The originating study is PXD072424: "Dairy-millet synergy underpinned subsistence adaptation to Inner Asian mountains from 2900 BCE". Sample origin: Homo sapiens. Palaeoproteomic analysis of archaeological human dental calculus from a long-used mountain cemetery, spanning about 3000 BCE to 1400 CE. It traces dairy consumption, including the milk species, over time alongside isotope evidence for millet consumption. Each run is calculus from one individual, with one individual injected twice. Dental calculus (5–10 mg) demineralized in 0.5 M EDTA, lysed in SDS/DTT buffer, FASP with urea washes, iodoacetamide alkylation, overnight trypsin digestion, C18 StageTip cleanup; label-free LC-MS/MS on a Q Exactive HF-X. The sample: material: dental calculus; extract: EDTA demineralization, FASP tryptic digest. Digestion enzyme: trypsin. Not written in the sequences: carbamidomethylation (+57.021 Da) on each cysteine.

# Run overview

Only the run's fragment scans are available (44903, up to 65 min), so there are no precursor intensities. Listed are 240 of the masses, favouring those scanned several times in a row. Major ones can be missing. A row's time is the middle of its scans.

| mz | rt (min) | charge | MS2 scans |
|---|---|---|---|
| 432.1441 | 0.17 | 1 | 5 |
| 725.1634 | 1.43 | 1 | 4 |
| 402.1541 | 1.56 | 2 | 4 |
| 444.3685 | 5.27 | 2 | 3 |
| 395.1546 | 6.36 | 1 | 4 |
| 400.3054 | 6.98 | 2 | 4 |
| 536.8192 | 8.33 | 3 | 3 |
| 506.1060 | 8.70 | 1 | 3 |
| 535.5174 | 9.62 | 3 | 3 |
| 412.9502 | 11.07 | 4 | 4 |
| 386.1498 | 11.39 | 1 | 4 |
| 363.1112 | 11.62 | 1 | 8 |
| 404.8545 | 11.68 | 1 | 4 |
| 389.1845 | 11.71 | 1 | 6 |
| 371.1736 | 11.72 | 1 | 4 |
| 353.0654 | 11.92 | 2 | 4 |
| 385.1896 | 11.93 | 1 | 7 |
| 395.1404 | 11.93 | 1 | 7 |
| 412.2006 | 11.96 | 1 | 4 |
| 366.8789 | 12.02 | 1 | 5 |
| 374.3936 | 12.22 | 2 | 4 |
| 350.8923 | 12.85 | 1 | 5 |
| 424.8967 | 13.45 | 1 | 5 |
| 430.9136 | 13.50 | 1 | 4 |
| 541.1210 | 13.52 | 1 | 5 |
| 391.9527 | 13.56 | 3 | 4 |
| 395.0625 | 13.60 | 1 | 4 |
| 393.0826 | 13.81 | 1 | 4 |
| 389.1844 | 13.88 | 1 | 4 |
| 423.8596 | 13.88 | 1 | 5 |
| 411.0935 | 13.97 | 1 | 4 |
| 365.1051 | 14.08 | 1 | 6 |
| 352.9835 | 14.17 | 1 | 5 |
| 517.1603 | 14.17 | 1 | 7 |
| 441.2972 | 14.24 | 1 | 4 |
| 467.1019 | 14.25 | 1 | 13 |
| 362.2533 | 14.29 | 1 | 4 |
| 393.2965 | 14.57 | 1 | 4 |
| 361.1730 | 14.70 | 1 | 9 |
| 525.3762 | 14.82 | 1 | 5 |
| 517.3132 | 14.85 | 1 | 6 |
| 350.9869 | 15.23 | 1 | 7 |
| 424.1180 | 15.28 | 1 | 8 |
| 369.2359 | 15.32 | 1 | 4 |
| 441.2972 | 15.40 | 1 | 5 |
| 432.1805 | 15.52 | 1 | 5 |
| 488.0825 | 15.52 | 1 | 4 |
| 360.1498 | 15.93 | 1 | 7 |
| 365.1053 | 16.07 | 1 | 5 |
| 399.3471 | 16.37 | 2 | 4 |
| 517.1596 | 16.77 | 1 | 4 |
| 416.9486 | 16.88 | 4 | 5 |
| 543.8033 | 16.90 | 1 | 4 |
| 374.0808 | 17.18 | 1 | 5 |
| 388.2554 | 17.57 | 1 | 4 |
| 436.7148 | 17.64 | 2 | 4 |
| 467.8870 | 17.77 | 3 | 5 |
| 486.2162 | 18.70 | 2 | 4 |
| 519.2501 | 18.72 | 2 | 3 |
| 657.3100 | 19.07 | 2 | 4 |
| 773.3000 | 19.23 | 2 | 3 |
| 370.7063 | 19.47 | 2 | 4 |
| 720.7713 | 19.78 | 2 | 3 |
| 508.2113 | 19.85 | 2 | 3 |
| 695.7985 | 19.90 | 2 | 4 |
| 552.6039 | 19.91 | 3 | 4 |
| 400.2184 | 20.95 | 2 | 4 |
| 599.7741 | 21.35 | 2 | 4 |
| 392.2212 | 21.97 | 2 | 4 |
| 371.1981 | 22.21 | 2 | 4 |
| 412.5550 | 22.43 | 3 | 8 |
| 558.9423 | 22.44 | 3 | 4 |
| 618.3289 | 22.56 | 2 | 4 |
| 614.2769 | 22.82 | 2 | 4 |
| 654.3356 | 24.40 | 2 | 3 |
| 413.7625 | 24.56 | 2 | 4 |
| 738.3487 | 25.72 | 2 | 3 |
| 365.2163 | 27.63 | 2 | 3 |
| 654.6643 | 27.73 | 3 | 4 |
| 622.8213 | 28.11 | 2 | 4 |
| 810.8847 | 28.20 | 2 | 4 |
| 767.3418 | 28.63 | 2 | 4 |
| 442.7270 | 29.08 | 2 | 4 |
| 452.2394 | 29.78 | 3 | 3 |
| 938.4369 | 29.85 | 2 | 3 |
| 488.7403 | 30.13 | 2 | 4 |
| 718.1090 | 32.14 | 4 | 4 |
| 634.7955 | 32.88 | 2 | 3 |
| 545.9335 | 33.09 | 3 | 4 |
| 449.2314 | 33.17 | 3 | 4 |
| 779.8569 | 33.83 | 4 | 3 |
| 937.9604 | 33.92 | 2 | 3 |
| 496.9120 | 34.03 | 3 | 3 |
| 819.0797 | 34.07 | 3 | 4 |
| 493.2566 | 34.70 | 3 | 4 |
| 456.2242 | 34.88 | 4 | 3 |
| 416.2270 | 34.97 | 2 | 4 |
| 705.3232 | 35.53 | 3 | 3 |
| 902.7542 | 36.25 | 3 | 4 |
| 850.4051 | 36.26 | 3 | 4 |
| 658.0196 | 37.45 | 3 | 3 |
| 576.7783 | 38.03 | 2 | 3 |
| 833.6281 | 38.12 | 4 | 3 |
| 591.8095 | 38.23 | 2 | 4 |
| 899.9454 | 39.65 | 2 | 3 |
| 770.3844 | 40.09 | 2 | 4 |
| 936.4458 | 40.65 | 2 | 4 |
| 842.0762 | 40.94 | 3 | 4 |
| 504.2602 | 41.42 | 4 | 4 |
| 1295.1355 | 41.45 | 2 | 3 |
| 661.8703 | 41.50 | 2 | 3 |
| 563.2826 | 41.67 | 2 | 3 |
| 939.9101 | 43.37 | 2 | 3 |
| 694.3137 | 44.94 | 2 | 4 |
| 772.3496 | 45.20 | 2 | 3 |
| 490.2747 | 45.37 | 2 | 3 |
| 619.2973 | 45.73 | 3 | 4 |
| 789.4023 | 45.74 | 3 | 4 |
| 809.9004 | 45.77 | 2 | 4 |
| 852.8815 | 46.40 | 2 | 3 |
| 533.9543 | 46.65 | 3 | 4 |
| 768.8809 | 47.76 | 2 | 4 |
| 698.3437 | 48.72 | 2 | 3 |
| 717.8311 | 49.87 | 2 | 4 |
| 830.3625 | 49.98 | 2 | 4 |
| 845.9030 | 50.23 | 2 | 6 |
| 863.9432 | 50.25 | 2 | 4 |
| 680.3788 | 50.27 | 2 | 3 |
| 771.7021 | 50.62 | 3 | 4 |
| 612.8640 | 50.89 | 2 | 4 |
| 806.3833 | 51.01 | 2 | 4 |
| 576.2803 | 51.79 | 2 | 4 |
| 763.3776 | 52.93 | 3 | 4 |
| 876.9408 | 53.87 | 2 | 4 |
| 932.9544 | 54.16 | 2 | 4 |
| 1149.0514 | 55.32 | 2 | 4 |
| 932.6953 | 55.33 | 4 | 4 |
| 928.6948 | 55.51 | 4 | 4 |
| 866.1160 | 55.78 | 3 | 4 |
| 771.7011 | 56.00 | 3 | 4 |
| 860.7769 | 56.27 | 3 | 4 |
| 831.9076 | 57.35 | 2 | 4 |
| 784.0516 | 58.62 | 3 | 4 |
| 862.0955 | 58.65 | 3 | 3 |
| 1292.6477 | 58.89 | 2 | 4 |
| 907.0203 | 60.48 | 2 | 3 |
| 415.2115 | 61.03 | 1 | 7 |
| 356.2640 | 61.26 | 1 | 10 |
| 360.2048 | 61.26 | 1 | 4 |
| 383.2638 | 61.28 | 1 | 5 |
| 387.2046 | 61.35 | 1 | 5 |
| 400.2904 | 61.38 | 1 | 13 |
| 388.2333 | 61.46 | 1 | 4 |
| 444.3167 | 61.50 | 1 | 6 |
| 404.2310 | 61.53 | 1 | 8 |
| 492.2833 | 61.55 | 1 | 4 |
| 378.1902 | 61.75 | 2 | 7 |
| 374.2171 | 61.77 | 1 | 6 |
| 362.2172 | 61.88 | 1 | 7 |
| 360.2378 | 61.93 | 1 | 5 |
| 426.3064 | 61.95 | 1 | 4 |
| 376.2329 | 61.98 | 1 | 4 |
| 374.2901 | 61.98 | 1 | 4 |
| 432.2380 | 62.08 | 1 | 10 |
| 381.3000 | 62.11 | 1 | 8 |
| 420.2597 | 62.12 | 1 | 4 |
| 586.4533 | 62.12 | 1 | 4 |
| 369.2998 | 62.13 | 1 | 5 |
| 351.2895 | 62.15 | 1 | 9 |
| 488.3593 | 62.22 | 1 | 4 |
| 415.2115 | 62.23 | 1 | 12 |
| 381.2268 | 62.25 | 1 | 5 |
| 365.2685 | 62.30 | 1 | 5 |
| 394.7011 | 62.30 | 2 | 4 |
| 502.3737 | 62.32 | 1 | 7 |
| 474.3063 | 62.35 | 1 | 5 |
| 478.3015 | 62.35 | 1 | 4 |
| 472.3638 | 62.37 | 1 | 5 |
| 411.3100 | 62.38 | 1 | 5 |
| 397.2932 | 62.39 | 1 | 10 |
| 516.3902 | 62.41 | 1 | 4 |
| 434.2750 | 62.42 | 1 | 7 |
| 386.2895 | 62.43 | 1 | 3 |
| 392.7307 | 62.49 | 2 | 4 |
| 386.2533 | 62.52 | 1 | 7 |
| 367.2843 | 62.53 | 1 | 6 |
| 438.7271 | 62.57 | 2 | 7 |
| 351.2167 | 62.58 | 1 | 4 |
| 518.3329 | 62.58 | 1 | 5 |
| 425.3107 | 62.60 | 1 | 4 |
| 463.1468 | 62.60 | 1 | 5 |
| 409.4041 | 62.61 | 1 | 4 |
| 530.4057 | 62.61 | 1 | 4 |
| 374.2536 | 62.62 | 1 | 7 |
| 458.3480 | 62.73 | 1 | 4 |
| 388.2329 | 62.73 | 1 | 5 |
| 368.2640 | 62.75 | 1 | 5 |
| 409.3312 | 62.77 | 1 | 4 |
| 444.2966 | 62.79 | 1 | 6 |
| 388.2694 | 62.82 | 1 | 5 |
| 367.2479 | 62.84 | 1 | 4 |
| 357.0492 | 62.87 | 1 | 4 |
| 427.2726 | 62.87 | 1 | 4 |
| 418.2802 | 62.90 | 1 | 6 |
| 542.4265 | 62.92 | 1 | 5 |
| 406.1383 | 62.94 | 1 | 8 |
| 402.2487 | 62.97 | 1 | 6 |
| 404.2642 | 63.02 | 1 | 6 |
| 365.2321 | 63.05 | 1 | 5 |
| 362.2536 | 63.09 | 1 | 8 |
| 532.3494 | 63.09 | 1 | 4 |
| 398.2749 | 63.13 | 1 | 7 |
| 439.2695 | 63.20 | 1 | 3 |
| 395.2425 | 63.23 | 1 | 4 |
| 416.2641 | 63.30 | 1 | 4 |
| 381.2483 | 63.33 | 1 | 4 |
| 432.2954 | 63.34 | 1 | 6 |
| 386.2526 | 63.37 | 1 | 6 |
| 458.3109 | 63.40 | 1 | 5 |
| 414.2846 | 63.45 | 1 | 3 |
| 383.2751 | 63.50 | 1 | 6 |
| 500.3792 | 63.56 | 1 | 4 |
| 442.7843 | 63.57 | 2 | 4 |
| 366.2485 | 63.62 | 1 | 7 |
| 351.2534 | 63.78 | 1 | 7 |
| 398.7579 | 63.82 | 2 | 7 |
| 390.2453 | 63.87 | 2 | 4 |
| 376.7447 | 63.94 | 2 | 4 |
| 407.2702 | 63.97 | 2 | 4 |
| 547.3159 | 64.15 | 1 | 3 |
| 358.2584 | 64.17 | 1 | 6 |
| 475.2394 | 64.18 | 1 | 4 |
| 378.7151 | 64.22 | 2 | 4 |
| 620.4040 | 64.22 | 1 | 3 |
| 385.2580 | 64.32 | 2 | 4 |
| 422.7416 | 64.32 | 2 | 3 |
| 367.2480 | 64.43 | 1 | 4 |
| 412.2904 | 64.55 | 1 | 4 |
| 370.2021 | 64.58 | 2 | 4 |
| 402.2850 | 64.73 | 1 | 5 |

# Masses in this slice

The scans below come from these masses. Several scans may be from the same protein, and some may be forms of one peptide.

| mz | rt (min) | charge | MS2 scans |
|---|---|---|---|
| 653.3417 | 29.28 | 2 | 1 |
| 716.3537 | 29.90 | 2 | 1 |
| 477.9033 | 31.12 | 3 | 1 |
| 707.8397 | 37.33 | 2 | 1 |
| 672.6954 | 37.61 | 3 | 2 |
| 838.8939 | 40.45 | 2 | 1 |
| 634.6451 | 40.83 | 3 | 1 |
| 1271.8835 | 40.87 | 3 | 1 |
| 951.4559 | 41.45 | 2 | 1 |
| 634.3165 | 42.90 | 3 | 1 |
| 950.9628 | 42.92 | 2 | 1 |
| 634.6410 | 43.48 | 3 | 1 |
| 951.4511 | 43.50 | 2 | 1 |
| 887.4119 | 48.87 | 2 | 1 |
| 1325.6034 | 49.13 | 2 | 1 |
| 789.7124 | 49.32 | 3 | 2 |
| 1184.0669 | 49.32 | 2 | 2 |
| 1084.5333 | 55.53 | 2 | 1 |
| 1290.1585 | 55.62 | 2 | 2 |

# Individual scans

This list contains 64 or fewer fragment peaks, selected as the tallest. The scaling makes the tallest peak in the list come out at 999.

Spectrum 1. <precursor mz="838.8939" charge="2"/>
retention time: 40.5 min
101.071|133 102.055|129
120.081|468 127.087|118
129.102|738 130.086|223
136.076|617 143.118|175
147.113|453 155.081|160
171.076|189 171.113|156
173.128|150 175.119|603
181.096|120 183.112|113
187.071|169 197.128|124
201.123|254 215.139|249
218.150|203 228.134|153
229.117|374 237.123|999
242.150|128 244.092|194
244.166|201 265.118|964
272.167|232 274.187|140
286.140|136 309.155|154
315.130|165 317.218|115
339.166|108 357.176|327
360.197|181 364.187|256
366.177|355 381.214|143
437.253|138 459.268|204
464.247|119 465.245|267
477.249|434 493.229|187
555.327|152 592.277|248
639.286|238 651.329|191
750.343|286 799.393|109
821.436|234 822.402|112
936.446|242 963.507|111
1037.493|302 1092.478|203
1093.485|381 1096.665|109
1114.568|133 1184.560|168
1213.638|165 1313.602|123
Fragment assignments:
y(1) +K	147.113
y(2) +A	218.150
y(3) +V	317.218
y(4) +C	477.249
y(5) +D	592.277
y(7) +GT	750.343
y(9) +VS	936.446
y(10) +T	1037.493
y(11) +F	1184.560
y(12) +E	1313.602
b(2) +TY	265.118
b(3) +V	364.187
b(4) +E	493.229
y(1)-H2O	129.102
y(1)-NH3	130.086
y(2)-NH3	201.123
b(7)-H2O	822.402
a(2)	237.123
internal VA-CO	143.118
internal VA	171.113
internal VE	229.117
immonium E	102.055
immonium F	120.081
immonium Y	136.076
Candidate peptides:
1. TYVEFTVSGTDCVAK (0.99)

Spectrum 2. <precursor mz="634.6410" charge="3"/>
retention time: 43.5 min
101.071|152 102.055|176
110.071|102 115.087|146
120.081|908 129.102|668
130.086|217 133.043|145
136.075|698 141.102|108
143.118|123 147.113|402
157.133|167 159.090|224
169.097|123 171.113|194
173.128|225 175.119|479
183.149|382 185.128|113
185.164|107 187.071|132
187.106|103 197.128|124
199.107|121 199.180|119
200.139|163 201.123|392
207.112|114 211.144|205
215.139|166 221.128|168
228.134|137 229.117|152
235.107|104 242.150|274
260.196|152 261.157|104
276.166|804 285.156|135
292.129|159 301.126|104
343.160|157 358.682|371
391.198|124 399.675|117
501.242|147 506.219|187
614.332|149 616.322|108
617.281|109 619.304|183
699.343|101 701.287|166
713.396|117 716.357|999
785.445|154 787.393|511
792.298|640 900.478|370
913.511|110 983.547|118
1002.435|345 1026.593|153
Fragment assignments:
y(1) +R	175.119
y(2) +T	276.166
y(4) +N[+0.9840]D	506.219
y(5) +L	619.304
y(6) +P	716.357
y(6)++	358.682
y(7) +A	787.393
y(8) +L	900.478
b(6)	792.298
b(8) +PL	1002.435
b(2)-NH3	211.144
immonium C(cam)	133.043
Candidate peptides:
1. KVCQ[+0.9840]DCPLLAPLN[+0.9840]DTR (0.95)

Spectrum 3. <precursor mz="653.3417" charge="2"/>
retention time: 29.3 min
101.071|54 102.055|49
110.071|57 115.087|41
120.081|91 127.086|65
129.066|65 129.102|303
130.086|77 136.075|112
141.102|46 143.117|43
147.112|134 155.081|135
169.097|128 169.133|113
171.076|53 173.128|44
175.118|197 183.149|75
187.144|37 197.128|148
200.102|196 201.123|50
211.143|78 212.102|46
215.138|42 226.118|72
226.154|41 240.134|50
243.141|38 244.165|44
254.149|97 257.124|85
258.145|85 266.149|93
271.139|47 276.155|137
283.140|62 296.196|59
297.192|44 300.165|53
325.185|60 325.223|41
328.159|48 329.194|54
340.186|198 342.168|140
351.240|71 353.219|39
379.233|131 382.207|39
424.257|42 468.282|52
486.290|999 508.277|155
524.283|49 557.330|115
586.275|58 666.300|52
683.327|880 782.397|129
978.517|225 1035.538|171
Fragment assignments:
y(1) +R	175.118
y(3) +PG	329.194
y(5) +PC	586.275
y(6) +P	683.327
y(7) +V	782.397
y(9) +PV	978.517
y(10) +G	1035.538
b(2) +GA	129.066
b(3) +A	200.102
b(4) +A	271.139
b(5) +G	328.159
b(7) +PV	524.283
y(6)-NH3	666.300
a(2)	101.071
a(5)	300.165
internal AGP	226.118
internal GPV	254.149
internal PVV	296.196
internal AGPV	325.185
internal GPVV	353.219
Candidate peptides:
1. GAAAGPVVPPCPGR (0.99)

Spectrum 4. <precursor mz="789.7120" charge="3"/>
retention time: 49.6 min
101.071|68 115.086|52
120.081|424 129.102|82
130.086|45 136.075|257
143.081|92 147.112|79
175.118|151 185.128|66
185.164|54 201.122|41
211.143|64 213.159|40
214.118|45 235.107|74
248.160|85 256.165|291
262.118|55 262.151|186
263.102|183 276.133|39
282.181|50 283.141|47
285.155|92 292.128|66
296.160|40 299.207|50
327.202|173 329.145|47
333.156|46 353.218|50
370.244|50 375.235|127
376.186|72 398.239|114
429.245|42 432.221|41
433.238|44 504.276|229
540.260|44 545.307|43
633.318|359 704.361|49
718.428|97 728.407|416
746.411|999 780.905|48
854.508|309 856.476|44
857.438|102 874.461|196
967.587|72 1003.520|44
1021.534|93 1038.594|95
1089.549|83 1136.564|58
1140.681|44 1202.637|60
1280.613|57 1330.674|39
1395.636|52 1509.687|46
Fragment assignments:
y(1) +R	175.118
y(2) +S	262.151
y(3) +I	375.235
y(4) +E	504.276
y(5) +E	633.318
y(7) +QL	874.461
y(8) +F	1021.534
y(9) +N[+0.9840]	1136.564
y(11) +GS	1280.613
y(12) +N[+0.9840]	1395.636
y(13) +N	1509.687
b(2) +AA	143.081
b(3) +L	256.165
b(4) +A	327.202
b(5) +A	398.239
b(6) +F	545.307
y(7)-NH3	857.438
y(8)-H2O	1003.520
a(2)	115.086
a(4)	299.207
a(5)	370.244
internal AL	185.128
internal IS	201.122
internal N[+0.9840]F-CO	235.107
internal FN	262.118
internal N[+0.9840]F	263.102
internal FQ	276.133
internal AFN	333.156
immonium Q	101.071
immonium F	120.081
Candidate peptides:
1. AALAAFNAQNN[+0.9840]GSN[+0.9840]FQLEEISR (0.95)

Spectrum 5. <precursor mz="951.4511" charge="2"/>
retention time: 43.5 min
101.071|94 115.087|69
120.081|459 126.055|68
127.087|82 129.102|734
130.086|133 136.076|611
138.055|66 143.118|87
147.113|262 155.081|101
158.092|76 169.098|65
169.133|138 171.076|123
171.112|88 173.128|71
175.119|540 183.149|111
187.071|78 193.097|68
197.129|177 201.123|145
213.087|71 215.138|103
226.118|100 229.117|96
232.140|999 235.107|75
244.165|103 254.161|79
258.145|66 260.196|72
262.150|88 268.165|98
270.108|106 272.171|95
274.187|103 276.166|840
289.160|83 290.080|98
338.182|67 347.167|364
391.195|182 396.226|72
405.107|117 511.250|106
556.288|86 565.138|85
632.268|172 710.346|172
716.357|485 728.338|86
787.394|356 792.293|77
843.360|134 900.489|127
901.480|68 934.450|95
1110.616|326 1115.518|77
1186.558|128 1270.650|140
The same neutral mass as scan 2, at another charge and at about the same time. The peaks in common include that scan's b(6), y(1), y(2), y(6), y(7) and y(8).
Fragment assignments:
y(1) +R	175.119
y(2) +T	276.166
y(3) +D	391.195
y(6) +PLN[+0.9840]	716.357
y(7) +A	787.394
y(8) +L	900.489
y(10) +PL	1110.616
y(11) +C	1270.650
b(5)	632.268
b(6) +C	792.293
b(9) +PLL	1115.518
b(10) +A	1186.558
y(1)-NH3	158.092
internal CQ[+0.9840]D	405.107
internal CQ[+0.9840]DC	565.138
Candidate peptides:
1. KVCQ[+0.9840]DCPLLAPLN[+0.9840]DTR (0.85)

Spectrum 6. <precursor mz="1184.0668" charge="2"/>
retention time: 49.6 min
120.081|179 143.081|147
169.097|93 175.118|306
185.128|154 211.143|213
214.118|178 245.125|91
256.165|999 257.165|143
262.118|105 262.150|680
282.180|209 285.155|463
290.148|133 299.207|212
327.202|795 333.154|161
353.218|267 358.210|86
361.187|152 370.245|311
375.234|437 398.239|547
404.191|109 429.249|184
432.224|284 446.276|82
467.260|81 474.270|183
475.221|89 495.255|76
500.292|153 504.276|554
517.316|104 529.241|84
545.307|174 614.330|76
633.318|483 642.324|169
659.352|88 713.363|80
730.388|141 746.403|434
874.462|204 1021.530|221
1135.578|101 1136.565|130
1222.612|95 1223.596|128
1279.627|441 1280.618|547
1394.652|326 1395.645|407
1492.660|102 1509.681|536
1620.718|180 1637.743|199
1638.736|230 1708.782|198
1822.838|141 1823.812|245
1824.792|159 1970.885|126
Same neutral mass as scan 4, at another charge and at about the same time. A modification may sit on another residue here, which would move the fragments between the two sites. The peaks in common include that scan's y(1), y(2), y(3), y(4), y(5), y(7), y(8) and y(13).
Fragment assignments:
y(1) +R	175.118
y(2) +S	262.150
y(3) +I	375.234
y(4) +E	504.276
y(5) +E	633.318
y(6) +L	746.403
y(7) +Q	874.462
y(8) +F	1021.530
y(9) +N	1135.578
y(10) +S	1222.612
y(11) +G	1279.627
y(12) +N[+0.9840]	1394.652
y(13) +N[+0.9840]	1509.681
y(14) +Q	1637.743
y(15) +A	1708.782
y(16) +N	1822.838
b(2) +AA	143.081
b(3) +L	256.165
b(4) +A	327.202
b(5) +A	398.239
b(6) +F	545.307
b(7) +N	659.352
b(8) +A	730.388
y(2)-NH3	245.125
y(3)-NH3	358.210
y(13)-NH3	1492.660
y(14)-NH3	1620.718
b(7)-NH3	642.324
b(8)-NH3	713.363
a(4)	299.207
a(5)	370.245
a(6)	517.316
internal AL	185.128
internal FN	262.118
internal AAF	290.148
internal AFN	333.154
internal AAFN	404.191
immonium F	120.081
y(12) isotope	1395.645
y(14) isotope	1638.736
Candidate peptides:
1. AALAAFNAQN[+0.9840]N[+0.9840]GSNFQLEEISR (0.65)
2. AALAAFNAQNN[+0.9840]GSN[+0.9840]FQLEEISR (0.25)

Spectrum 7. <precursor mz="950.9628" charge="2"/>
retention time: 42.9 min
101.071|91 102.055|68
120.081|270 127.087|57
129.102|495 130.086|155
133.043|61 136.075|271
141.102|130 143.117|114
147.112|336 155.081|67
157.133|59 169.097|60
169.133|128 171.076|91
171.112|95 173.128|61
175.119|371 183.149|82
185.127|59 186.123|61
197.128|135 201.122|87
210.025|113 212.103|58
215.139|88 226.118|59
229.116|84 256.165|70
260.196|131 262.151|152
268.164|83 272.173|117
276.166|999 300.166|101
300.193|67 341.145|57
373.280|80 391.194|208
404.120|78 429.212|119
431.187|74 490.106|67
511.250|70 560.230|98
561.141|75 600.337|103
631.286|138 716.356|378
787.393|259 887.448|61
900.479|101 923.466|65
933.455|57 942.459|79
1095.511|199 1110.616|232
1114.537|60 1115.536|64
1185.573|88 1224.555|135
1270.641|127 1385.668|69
Compared with scan 5, the neutral mass is about 0.98 Da lighter. Recurring here: scan 5's y(1), y(2), y(3), y(6), y(7), y(8), y(10) and y(11). Shifted by that mass: that scan's b(5) to 631.286, b(9) to 1114.537, b(10) to 1185.573.
Fragment assignments:
y(1) +R	175.119
y(2) +T	276.166
y(3) +D	391.194
y(6) +PLN[+0.9840]	716.356
y(7) +A	787.393
y(8) +L	900.479
y(10) +PL	1110.616
y(11) +C	1270.641
y(12) +D	1385.668
b(5)	631.286
b(9)	1114.537
b(10) +A	1185.573
precursor-NH3++	942.459
internal CQD	404.120
immonium Q	101.071
immonium C(cam)	133.043
b(9) isotope	1115.536
Candidate peptides:
1. KVCQDCPLLAPLN[+0.9840]DTR (0.98)

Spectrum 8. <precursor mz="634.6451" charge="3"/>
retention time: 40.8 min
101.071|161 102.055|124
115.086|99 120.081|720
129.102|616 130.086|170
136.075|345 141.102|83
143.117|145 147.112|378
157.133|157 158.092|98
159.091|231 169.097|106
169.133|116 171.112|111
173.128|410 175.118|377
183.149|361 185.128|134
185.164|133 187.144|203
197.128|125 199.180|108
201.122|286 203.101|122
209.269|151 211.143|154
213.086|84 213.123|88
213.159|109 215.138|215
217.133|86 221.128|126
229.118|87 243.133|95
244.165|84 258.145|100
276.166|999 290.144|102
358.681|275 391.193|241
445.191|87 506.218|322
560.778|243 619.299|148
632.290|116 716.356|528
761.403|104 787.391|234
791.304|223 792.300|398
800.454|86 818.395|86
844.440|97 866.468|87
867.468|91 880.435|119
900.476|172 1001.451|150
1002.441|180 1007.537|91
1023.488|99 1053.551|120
Fragment assignments:
y(1) +R	175.118
y(2) +T	276.166
y(3) +D	391.193
y(4) +N[+0.9840]	506.218
y(5) +L	619.299
y(6) +P	716.356
y(6)++	358.681
y(7) +A	787.391
y(8) +L	900.476
b(8)	1001.451
y(1)-NH3	158.092
b(2)-NH3	211.143
internal LN[+0.9840]DT	445.191
immonium Q	101.071
Candidate peptides:
1. KVCQDCPLLAPLN[+0.9840]DTR picked at isotope +1 (0.60)
2. KVCQ[+0.9840]DCPLLAPLN[+0.9840]DTR (0.25)

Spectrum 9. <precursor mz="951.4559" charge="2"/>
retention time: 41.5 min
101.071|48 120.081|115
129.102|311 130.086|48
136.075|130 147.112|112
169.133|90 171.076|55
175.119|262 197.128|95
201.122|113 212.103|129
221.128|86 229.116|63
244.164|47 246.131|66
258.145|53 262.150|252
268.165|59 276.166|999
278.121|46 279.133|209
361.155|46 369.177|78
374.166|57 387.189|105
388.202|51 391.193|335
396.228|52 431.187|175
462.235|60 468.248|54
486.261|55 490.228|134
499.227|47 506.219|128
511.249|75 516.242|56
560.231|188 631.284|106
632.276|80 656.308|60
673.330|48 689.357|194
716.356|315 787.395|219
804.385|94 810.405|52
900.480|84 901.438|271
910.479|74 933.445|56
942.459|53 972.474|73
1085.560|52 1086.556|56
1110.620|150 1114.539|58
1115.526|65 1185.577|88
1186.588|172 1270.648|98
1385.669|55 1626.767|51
Fragment assignments:
y(1) +R	175.119
y(2) +T	276.166
y(3) +D	391.193
y(4) +N[+0.9840]	506.219
y(6) +PL	716.356
y(7) +A	787.395
y(8) +L	900.480
y(10) +PL	1110.620
y(11) +C	1270.648
y(12) +D	1385.669
b(3) +KVC	388.202
b(5) +QD	631.284
b(9)	1114.539
b(10) +A	1185.577
y(3)-NH3	374.166
b(4)-NH3	499.227
b(12)-H2O++	689.357
b(14)-H2O++	804.385
precursor-NH3++	942.459
internal LN[+0.9840]-CO	201.122
internal LN[+0.9840]	229.116
immonium Q	101.071
b(10) isotope	1186.588
Candidate peptides:
1. KVCQDCPLLAPLN[+0.9840]DTR picked at isotope +1 (0.60)
2. KVCQ[+0.9840]DCPLLAPLN[+0.9840]DTR (0.30)

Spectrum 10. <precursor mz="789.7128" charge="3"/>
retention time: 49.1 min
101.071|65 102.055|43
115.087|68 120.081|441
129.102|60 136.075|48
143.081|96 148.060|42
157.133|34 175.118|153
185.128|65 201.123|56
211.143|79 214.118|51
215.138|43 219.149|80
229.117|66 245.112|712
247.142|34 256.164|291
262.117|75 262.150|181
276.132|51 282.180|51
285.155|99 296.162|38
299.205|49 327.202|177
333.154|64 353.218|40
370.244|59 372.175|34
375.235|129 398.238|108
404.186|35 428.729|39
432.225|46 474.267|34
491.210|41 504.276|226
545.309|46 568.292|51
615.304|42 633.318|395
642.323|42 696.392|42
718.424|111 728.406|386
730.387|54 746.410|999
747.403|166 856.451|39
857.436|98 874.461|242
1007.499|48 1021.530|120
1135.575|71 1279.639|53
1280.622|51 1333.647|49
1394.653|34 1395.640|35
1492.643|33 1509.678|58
The same precursor as scan 4. A modification may sit on another residue here, which would move the fragments between the two sites. Recurring here: that scan's y(1), y(2), y(3), y(4), y(5), y(7), y(8) and y(13).
Fragment assignments:
y(1) +R	175.118
y(2) +S	262.150
y(3) +I	375.235
y(4) +E	504.276
y(5) +E	633.318
y(6) +L	746.410
y(7) +Q	874.461
y(8) +F	1021.530
y(9) +N	1135.575
y(9)++	568.292
y(11) +GS	1279.639
y(12) +N[+0.9840]	1394.653
y(13) +N[+0.9840]	1509.678
b(2) +AA	143.081
b(3) +L	256.164
b(4) +A	327.202
b(5) +A	398.238
b(6) +F	545.309
b(8) +NA	730.387
y(5)-H2O	615.304
y(7)-H2O	856.451
y(7)-NH3	857.436
y(7)-H2O++	428.729
y(13)-NH3	1492.643
b(7)-NH3	642.323
a(2)	115.087
a(4)	299.205
a(5)	370.244
internal AL-CO	157.133
internal AL	185.128
internal IS	201.123
internal FN	262.117
internal FQ	276.132
internal AFN	333.154
internal LEE	372.175
immonium Q	101.071
immonium E	102.055
immonium F	120.081
Candidate peptides:
1. AALAAFNAQN[+0.9840]N[+0.9840]GSNFQLEEISR (0.90)

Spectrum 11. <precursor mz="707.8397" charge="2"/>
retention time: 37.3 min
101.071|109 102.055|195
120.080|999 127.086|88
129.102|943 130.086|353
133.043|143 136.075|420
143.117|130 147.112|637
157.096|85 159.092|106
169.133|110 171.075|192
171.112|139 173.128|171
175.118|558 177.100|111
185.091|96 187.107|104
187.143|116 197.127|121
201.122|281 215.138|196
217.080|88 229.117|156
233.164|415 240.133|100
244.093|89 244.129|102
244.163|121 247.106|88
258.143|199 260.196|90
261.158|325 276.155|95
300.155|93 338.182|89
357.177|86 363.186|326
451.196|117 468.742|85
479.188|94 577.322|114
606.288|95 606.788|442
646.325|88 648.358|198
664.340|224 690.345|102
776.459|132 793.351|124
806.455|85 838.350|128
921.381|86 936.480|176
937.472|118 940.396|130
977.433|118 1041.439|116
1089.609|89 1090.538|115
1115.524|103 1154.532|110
Fragment assignments:
y(1) +K	147.112
y(2) +E	276.155
y(3) +S	363.186
y(5) +TL	577.322
y(6) +A	648.358
y(7) +K	776.459
y(8) +C	936.480
y(8)++	468.742
b(4)	479.188
b(7) +CKA	838.350
y(1)-H2O	129.102
y(1)-NH3	130.086
y(2)-H2O	258.143
b(8)-H2O	921.381
a(2)	247.106
a(4)	451.196
immonium Q	101.071
immonium E	102.055
immonium F	120.080
immonium C(cam)	133.043
immonium Y	136.075
Candidate peptides:
1. [-17.0265]-QYGFCKATLSEK (0.99)

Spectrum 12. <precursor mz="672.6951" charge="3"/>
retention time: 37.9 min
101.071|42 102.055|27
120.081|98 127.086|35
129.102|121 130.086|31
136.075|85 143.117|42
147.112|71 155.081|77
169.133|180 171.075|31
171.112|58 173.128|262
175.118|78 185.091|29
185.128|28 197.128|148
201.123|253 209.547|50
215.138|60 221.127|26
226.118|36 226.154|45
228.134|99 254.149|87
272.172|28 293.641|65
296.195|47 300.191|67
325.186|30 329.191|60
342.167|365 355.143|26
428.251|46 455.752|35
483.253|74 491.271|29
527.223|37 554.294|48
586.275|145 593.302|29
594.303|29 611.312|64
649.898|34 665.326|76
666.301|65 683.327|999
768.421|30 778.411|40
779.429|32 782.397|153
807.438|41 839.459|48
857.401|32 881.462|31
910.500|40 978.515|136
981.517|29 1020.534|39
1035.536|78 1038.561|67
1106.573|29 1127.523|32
Compared with scan 3, the neutral mass is about 710.39 Da heavier. Shared peaks include scan 3's y(1), y(3), y(5), y(6), y(7), y(9) and y(10). Moved by the same mass: that scan's b(2) to 839.459 (b(9) here), b(3) to 910.500 (b(10) here), b(5) to 1038.561 (b(12) here).
Fragment assignments:
y(1) +R	175.118
y(3) +PG	329.191
y(5) +PC	586.275
y(5)++	293.641
y(6) +P	683.327
y(6)++	342.167
y(7) +V	782.397
y(8) +V	881.462
y(9) +P	978.515
y(10) +G	1035.536
y(11) +A	1106.573
b(2) +TV	201.123
b(3) +V	300.191
b(4) +Q	428.251
b(8)	768.421
b(9) +A	839.459
b(10) +A	910.500
b(12) +AG	1038.561
y(6)-NH3	666.301
a(2)	173.128
internal GP-CO	127.086
internal GP	155.081
internal PV-CO	169.133
internal PS	185.091
internal PV	197.128
internal QP	226.118
internal VQ	228.134
internal GPV	254.149
internal PVV	296.195
internal VQP	325.186
internal PPC	355.143
internal PSVGAA	483.253
immonium Q	101.071
Candidate peptides:
1. TVVQPSVGAAAGPVVPPCPGR (0.99)

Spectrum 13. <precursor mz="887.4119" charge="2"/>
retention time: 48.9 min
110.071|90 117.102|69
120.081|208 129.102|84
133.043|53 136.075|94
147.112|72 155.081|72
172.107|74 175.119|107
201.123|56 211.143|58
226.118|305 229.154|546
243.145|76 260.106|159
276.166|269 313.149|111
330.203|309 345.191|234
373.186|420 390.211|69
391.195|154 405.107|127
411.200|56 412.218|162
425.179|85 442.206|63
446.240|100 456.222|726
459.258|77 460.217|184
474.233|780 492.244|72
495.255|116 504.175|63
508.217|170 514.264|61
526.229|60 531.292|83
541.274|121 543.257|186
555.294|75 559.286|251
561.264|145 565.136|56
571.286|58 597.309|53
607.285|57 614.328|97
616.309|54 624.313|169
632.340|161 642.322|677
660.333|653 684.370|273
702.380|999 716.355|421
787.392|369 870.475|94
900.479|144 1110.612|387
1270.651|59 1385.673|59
Relative to scan 7, this peptide measures about 127.10 Da lighter. The peaks in common include that scan's y(2), y(3), y(6), y(7), y(8), y(10), y(11) and y(12). Moved by the same mass: scan 7's b(5) to 504.175 (b(4) here).
Fragment assignments:
y(1) +R	175.119
y(2) +T	276.166
y(3) +D	391.195
y(6) +PLN[+0.9840]	716.355
y(7) +A	787.392
y(8) +L	900.479
y(10) +PL	1110.612
y(11) +C	1270.651
y(12) +D	1385.673
b(2) +VC	260.106
b(4) +Q[+0.9840]D	504.175
y(3)-H2O	373.186
internal CQ[+0.9840]D	405.107
internal CQ[+0.9840]DC	565.136
immonium C(cam)	133.043
Candidate peptides:
1. VCQ[+0.9840]DCPLLAPLN[+0.9840]DTR (0.98)

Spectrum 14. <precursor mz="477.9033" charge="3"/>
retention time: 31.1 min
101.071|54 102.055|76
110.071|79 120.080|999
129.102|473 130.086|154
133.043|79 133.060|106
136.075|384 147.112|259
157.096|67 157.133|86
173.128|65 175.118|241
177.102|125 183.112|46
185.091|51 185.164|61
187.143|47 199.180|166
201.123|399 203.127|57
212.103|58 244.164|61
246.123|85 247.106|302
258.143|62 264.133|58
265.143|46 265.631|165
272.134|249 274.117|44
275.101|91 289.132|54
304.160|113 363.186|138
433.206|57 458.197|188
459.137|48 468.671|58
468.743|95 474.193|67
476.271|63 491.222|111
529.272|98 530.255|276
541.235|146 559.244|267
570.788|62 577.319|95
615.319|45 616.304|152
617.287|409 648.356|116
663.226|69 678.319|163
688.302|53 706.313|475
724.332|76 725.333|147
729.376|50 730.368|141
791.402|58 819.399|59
Against scan 11, this peptide measures about 17.02 Da heavier. The peaks in common include scan 11's y(1), y(3), y(5), y(6) and y(8)++.
Fragment assignments:
y(1) +K	147.112
y(3) +SE	363.186
y(4) +L	476.271
y(5) +T	577.319
y(6) +A	648.356
y(8)++ +CK	468.743
y(10)++ +GF	570.788
y(1)-H2O	129.102
y(1)-NH3	130.086
y(2)-H2O	258.143
b(2)-H2O	274.117
b(2)-NH3	275.101
a(1)	101.071
a(2)	264.133
immonium E	102.055
immonium F	120.080
immonium C(cam)	133.043
immonium Y	136.075
Candidate peptides:
1. QYGFCKATLSEK (0.99)

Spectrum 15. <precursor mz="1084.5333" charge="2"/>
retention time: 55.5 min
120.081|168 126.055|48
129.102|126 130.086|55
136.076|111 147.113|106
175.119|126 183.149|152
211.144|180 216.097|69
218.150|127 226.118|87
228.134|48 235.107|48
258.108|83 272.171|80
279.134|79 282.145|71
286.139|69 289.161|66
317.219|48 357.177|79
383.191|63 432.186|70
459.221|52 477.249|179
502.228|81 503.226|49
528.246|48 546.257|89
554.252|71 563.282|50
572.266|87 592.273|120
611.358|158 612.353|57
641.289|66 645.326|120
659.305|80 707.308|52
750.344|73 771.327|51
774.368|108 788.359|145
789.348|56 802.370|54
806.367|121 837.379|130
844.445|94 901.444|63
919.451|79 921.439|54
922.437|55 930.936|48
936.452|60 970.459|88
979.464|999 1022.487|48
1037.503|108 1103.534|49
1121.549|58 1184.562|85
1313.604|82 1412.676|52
Compared with scan 1, this peptide measures about 491.28 Da heavier. Recurring here: scan 1's y(3), y(4), y(5), y(7), y(9), y(10), y(11) and y(12).
Fragment assignments:
y(1) +K	147.113
y(2) +A	218.150
y(3) +V	317.219
y(4) +C	477.249
y(5) +D	592.273
y(7) +GT	750.344
y(8) +S	837.379
y(9) +V	936.452
y(10) +T	1037.503
y(11) +F	1184.562
y(12) +E	1313.604
y(13) +V	1412.676
y(17)++	930.936
y(18)++ +P	979.464
b(2) +PL	211.144
y(1)-H2O	129.102
y(1)-NH3	130.086
y(18)-H2O++	970.459
a(2)	183.149
internal PPS	282.145
internal PST	286.139
internal PPST	383.191
internal PPSTY	546.257
internal PPSTYV	645.326
immonium F	120.081
immonium Y	136.076
Candidate peptides:
1. PLPPSTYVEFTVSGTDCVAK (0.99)

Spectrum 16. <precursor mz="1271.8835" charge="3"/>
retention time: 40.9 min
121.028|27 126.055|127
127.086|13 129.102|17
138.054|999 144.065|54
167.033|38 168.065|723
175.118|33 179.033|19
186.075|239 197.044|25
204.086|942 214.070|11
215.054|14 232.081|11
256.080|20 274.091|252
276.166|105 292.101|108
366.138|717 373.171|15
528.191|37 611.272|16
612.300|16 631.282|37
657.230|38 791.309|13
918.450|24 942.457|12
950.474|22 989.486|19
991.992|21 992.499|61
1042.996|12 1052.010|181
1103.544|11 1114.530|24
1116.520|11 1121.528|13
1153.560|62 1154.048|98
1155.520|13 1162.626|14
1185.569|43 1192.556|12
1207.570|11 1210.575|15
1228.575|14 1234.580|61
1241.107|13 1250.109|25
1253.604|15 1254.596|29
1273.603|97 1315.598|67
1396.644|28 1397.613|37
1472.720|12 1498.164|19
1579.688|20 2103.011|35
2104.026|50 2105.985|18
Fragment assignments:
y(1) +R	175.118
y(2) +T	276.166
b(5)	631.282
b(6) +C	791.309
b(9) +PLL	1114.530
b(10) +A	1185.569
ox HexNAc fragment	138.054
ox HexNAc fragment	144.065
ox HexNAc-2H2O	168.065
ox HexNAc-H2O	186.075
ox HexNAc	204.086
ox NeuAc-H2O	274.091
ox NeuAc	292.101
ox HexHexNAc	366.138
ox Hex2HexNAc	528.191
ox HexHexNAcNeuAc	657.230
Y0++	950.474
Y1++	1052.010
Y2++	1153.560
Y3++	1234.580
Y4++	1315.598
Y1	2103.011
Y1 isotope	2104.026
Candidate peptides:
1. KVCQDCPLLAPLN[+1913.6770]DTR (0.90)

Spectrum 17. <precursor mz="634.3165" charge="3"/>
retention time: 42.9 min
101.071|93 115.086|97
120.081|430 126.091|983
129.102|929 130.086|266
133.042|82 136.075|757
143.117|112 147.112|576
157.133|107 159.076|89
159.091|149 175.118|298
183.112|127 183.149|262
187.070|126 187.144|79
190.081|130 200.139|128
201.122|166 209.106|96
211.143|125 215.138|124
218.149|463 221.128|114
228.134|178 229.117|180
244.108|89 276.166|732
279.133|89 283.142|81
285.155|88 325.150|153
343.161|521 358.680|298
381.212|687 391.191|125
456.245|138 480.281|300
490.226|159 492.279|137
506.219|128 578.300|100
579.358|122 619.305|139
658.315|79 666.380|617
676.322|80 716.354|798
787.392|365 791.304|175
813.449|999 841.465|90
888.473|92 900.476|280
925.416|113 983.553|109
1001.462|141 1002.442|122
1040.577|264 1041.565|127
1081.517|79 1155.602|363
Same neutral mass as scan 7, at another charge and at about the same time. Recurring here: scan 7's y(1), y(2), y(3), y(6), y(7) and y(8).
Fragment assignments:
y(1) +R	175.118
y(2) +T	276.166
y(3) +D	391.191
y(4) +N[+0.9840]	506.219
y(5) +L	619.305
y(6) +P	716.354
y(6)++	358.680
y(7) +A	787.392
y(8) +L	900.476
b(2)-NH3	211.143
immonium Q	101.071
immonium C(cam)	133.042
Candidate peptides:
1. KVCQDCPLLAPLN[+0.9840]DTR (0.99)

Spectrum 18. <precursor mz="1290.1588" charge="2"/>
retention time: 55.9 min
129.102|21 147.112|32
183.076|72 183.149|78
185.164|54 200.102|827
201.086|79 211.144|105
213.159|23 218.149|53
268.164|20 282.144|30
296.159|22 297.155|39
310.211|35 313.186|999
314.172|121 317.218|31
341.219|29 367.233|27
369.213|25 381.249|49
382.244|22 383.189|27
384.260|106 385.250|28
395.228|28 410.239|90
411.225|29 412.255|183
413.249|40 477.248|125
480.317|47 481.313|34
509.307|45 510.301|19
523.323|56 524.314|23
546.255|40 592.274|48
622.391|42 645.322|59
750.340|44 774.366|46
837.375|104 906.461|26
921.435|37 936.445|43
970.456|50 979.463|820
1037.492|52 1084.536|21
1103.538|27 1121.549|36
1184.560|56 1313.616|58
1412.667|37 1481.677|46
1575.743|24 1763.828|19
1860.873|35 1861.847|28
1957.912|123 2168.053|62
Against scan 15, the neutral mass is about 411.25 Da heavier. Shared peaks include scan 15's y(5), y(7), y(8), y(9), y(10), y(11), y(13) and y(18)++. Shifted by that mass: that scan's b(2) to 622.391 (b(6) here).
Fragment assignments:
y(1) +K	147.112
y(2) +A	218.149
y(3) +V	317.218
y(4) +C	477.248
y(5) +D	592.274
y(7) +GT	750.340
y(8) +S	837.375
y(9) +V	936.445
y(10) +T	1037.492
y(11) +F	1184.560
y(13) +VE	1412.667
y(14) +Y	1575.743
y(17) +PST	1860.873
y(18) +P	1957.912
y(18)++	979.463
y(20) +PL	2168.053
y(20)++	1084.536
b(2) +AQ	200.102
b(3) +L	313.186
b(4) +V	412.255
b(5) +P	509.307
b(6) +L	622.391
y(1)-H2O	129.102
y(18)-H2O++	970.456
b(2)-NH3	183.076
b(3)-NH3	296.159
b(4)-NH3	395.228
a(4)	384.260
a(5)	481.313
internal PL-CO	183.149
internal LV-CO	185.164
internal PL	211.144
internal LV	213.159
internal PPS	282.144
internal LVP	310.211
internal QLV	341.219
internal PPST	383.189
internal PPSTY	546.255
internal PPSTYV	645.322
Candidate peptides:
1. AQLVPLPPSTYVEFTVSGTDCVAK (0.99)

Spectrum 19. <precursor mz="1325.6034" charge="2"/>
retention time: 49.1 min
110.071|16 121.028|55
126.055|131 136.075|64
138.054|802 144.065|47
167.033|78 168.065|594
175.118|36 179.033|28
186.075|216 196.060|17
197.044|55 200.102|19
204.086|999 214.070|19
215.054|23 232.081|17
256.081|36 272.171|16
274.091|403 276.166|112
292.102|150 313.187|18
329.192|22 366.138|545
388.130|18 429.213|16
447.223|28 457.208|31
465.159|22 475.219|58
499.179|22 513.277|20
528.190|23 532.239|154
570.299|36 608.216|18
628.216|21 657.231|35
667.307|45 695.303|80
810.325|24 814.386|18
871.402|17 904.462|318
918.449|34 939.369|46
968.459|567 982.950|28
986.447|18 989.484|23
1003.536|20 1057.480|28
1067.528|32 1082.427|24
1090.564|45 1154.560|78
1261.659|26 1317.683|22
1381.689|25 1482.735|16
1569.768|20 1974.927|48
Fragment assignments: no ion series assigned
Candidate peptides: no reliable match

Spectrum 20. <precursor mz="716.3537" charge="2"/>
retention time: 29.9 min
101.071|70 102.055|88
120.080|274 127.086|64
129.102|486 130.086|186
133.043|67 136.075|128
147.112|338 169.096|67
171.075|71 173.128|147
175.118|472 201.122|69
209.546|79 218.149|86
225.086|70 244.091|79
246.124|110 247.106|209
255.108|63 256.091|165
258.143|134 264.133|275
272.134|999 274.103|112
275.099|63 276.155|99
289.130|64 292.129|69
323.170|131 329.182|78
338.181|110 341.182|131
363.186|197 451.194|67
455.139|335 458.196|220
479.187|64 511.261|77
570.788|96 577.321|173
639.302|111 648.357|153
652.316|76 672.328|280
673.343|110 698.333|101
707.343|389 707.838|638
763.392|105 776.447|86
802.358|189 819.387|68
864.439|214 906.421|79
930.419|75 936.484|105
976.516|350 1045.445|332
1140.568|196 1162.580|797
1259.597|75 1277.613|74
The same neutral mass as scan 14, at another charge. Recurring here: that scan's y(1), y(3), y(5), y(6) and y(10)++.
Fragment assignments:
y(1) +K	147.112
y(2) +E	276.155
y(3) +S	363.186
y(5) +TL	577.321
y(6) +A	648.357
y(7) +K	776.447
y(8) +C	936.484
y(10) +GF	1140.568
y(10)++	570.788
y(11)++ +Y	652.316
b(2) +QY	292.129
y(1)-H2O	129.102
y(1)-NH3	130.086
y(2)-H2O	258.143
b(2)-NH3	275.099
b(4)-NH3	479.187
a(1)	101.071
a(2)	264.133
precursor-H2O++	707.343
precursor-NH3++	707.838
immonium E	102.055
immonium F	120.080
immonium C(cam)	133.043
immonium Y	136.075
Candidate peptides:
1. QYGFCKATLSEK (0.99)

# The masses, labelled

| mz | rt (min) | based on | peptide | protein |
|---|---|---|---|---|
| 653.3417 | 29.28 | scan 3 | GAAAGPVVPPCPGR | AHSG |
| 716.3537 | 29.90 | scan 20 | QYGFCKATLSEK | AHSG |
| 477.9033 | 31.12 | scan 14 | QYGFCKATLSEK | AHSG |
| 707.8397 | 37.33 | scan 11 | [-17.0265]-QYGFCKATLSEK | AHSG |
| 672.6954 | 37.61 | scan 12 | TVVQPSVGAAAGPVVPPCPGR | AHSG |
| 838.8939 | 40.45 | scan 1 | TYVEFTVSGTDCVAK | AHSG |
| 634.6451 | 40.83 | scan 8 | KVCQDCPLLAPLN[+0.9840]DTR picked at isotope +1 (uncertain) | AHSG |
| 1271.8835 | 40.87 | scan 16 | KVCQDCPLLAPLN[+1913.6770]DTR | AHSG |
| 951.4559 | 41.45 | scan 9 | KVCQDCPLLAPLN[+0.9840]DTR picked at isotope +1 (uncertain) | AHSG |
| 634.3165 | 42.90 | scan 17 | KVCQDCPLLAPLN[+0.9840]DTR | AHSG |
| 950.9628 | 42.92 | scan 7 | KVCQDCPLLAPLN[+0.9840]DTR | AHSG |
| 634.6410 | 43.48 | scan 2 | KVCQ[+0.9840]DCPLLAPLN[+0.9840]DTR | AHSG |
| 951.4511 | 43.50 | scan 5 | KVCQ[+0.9840]DCPLLAPLN[+0.9840]DTR | AHSG |
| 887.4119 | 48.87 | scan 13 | VCQ[+0.9840]DCPLLAPLN[+0.9840]DTR | AHSG |
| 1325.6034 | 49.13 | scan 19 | unassigned | - |
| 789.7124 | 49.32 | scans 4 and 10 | AALAAFNAQNN[+0.9840]GSN[+0.9840]FQLEEISR | AHSG |
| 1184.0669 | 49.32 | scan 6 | AALAAFNAQN[+0.9840]N[+0.9840]GSNFQLEEISR (site uncertain) | AHSG |
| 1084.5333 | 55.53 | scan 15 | PLPPSTYVEFTVSGTDCVAK | AHSG |
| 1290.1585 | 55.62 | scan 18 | AQLVPLPPSTYVEFTVSGTDCVAK | AHSG |

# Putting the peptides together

- Scans 1, 2, 3, 4, 5, 6, 7, 8, 9, 10, 11, 12, 13, 14, 15, 16, 17, 18 and 20: 9 peptides of Alpha-2-HS-glycoprotein (AHSG, P02765). These scans cover residues 144-159, 166-211, 226-237 and 341-361 of its 367 residues.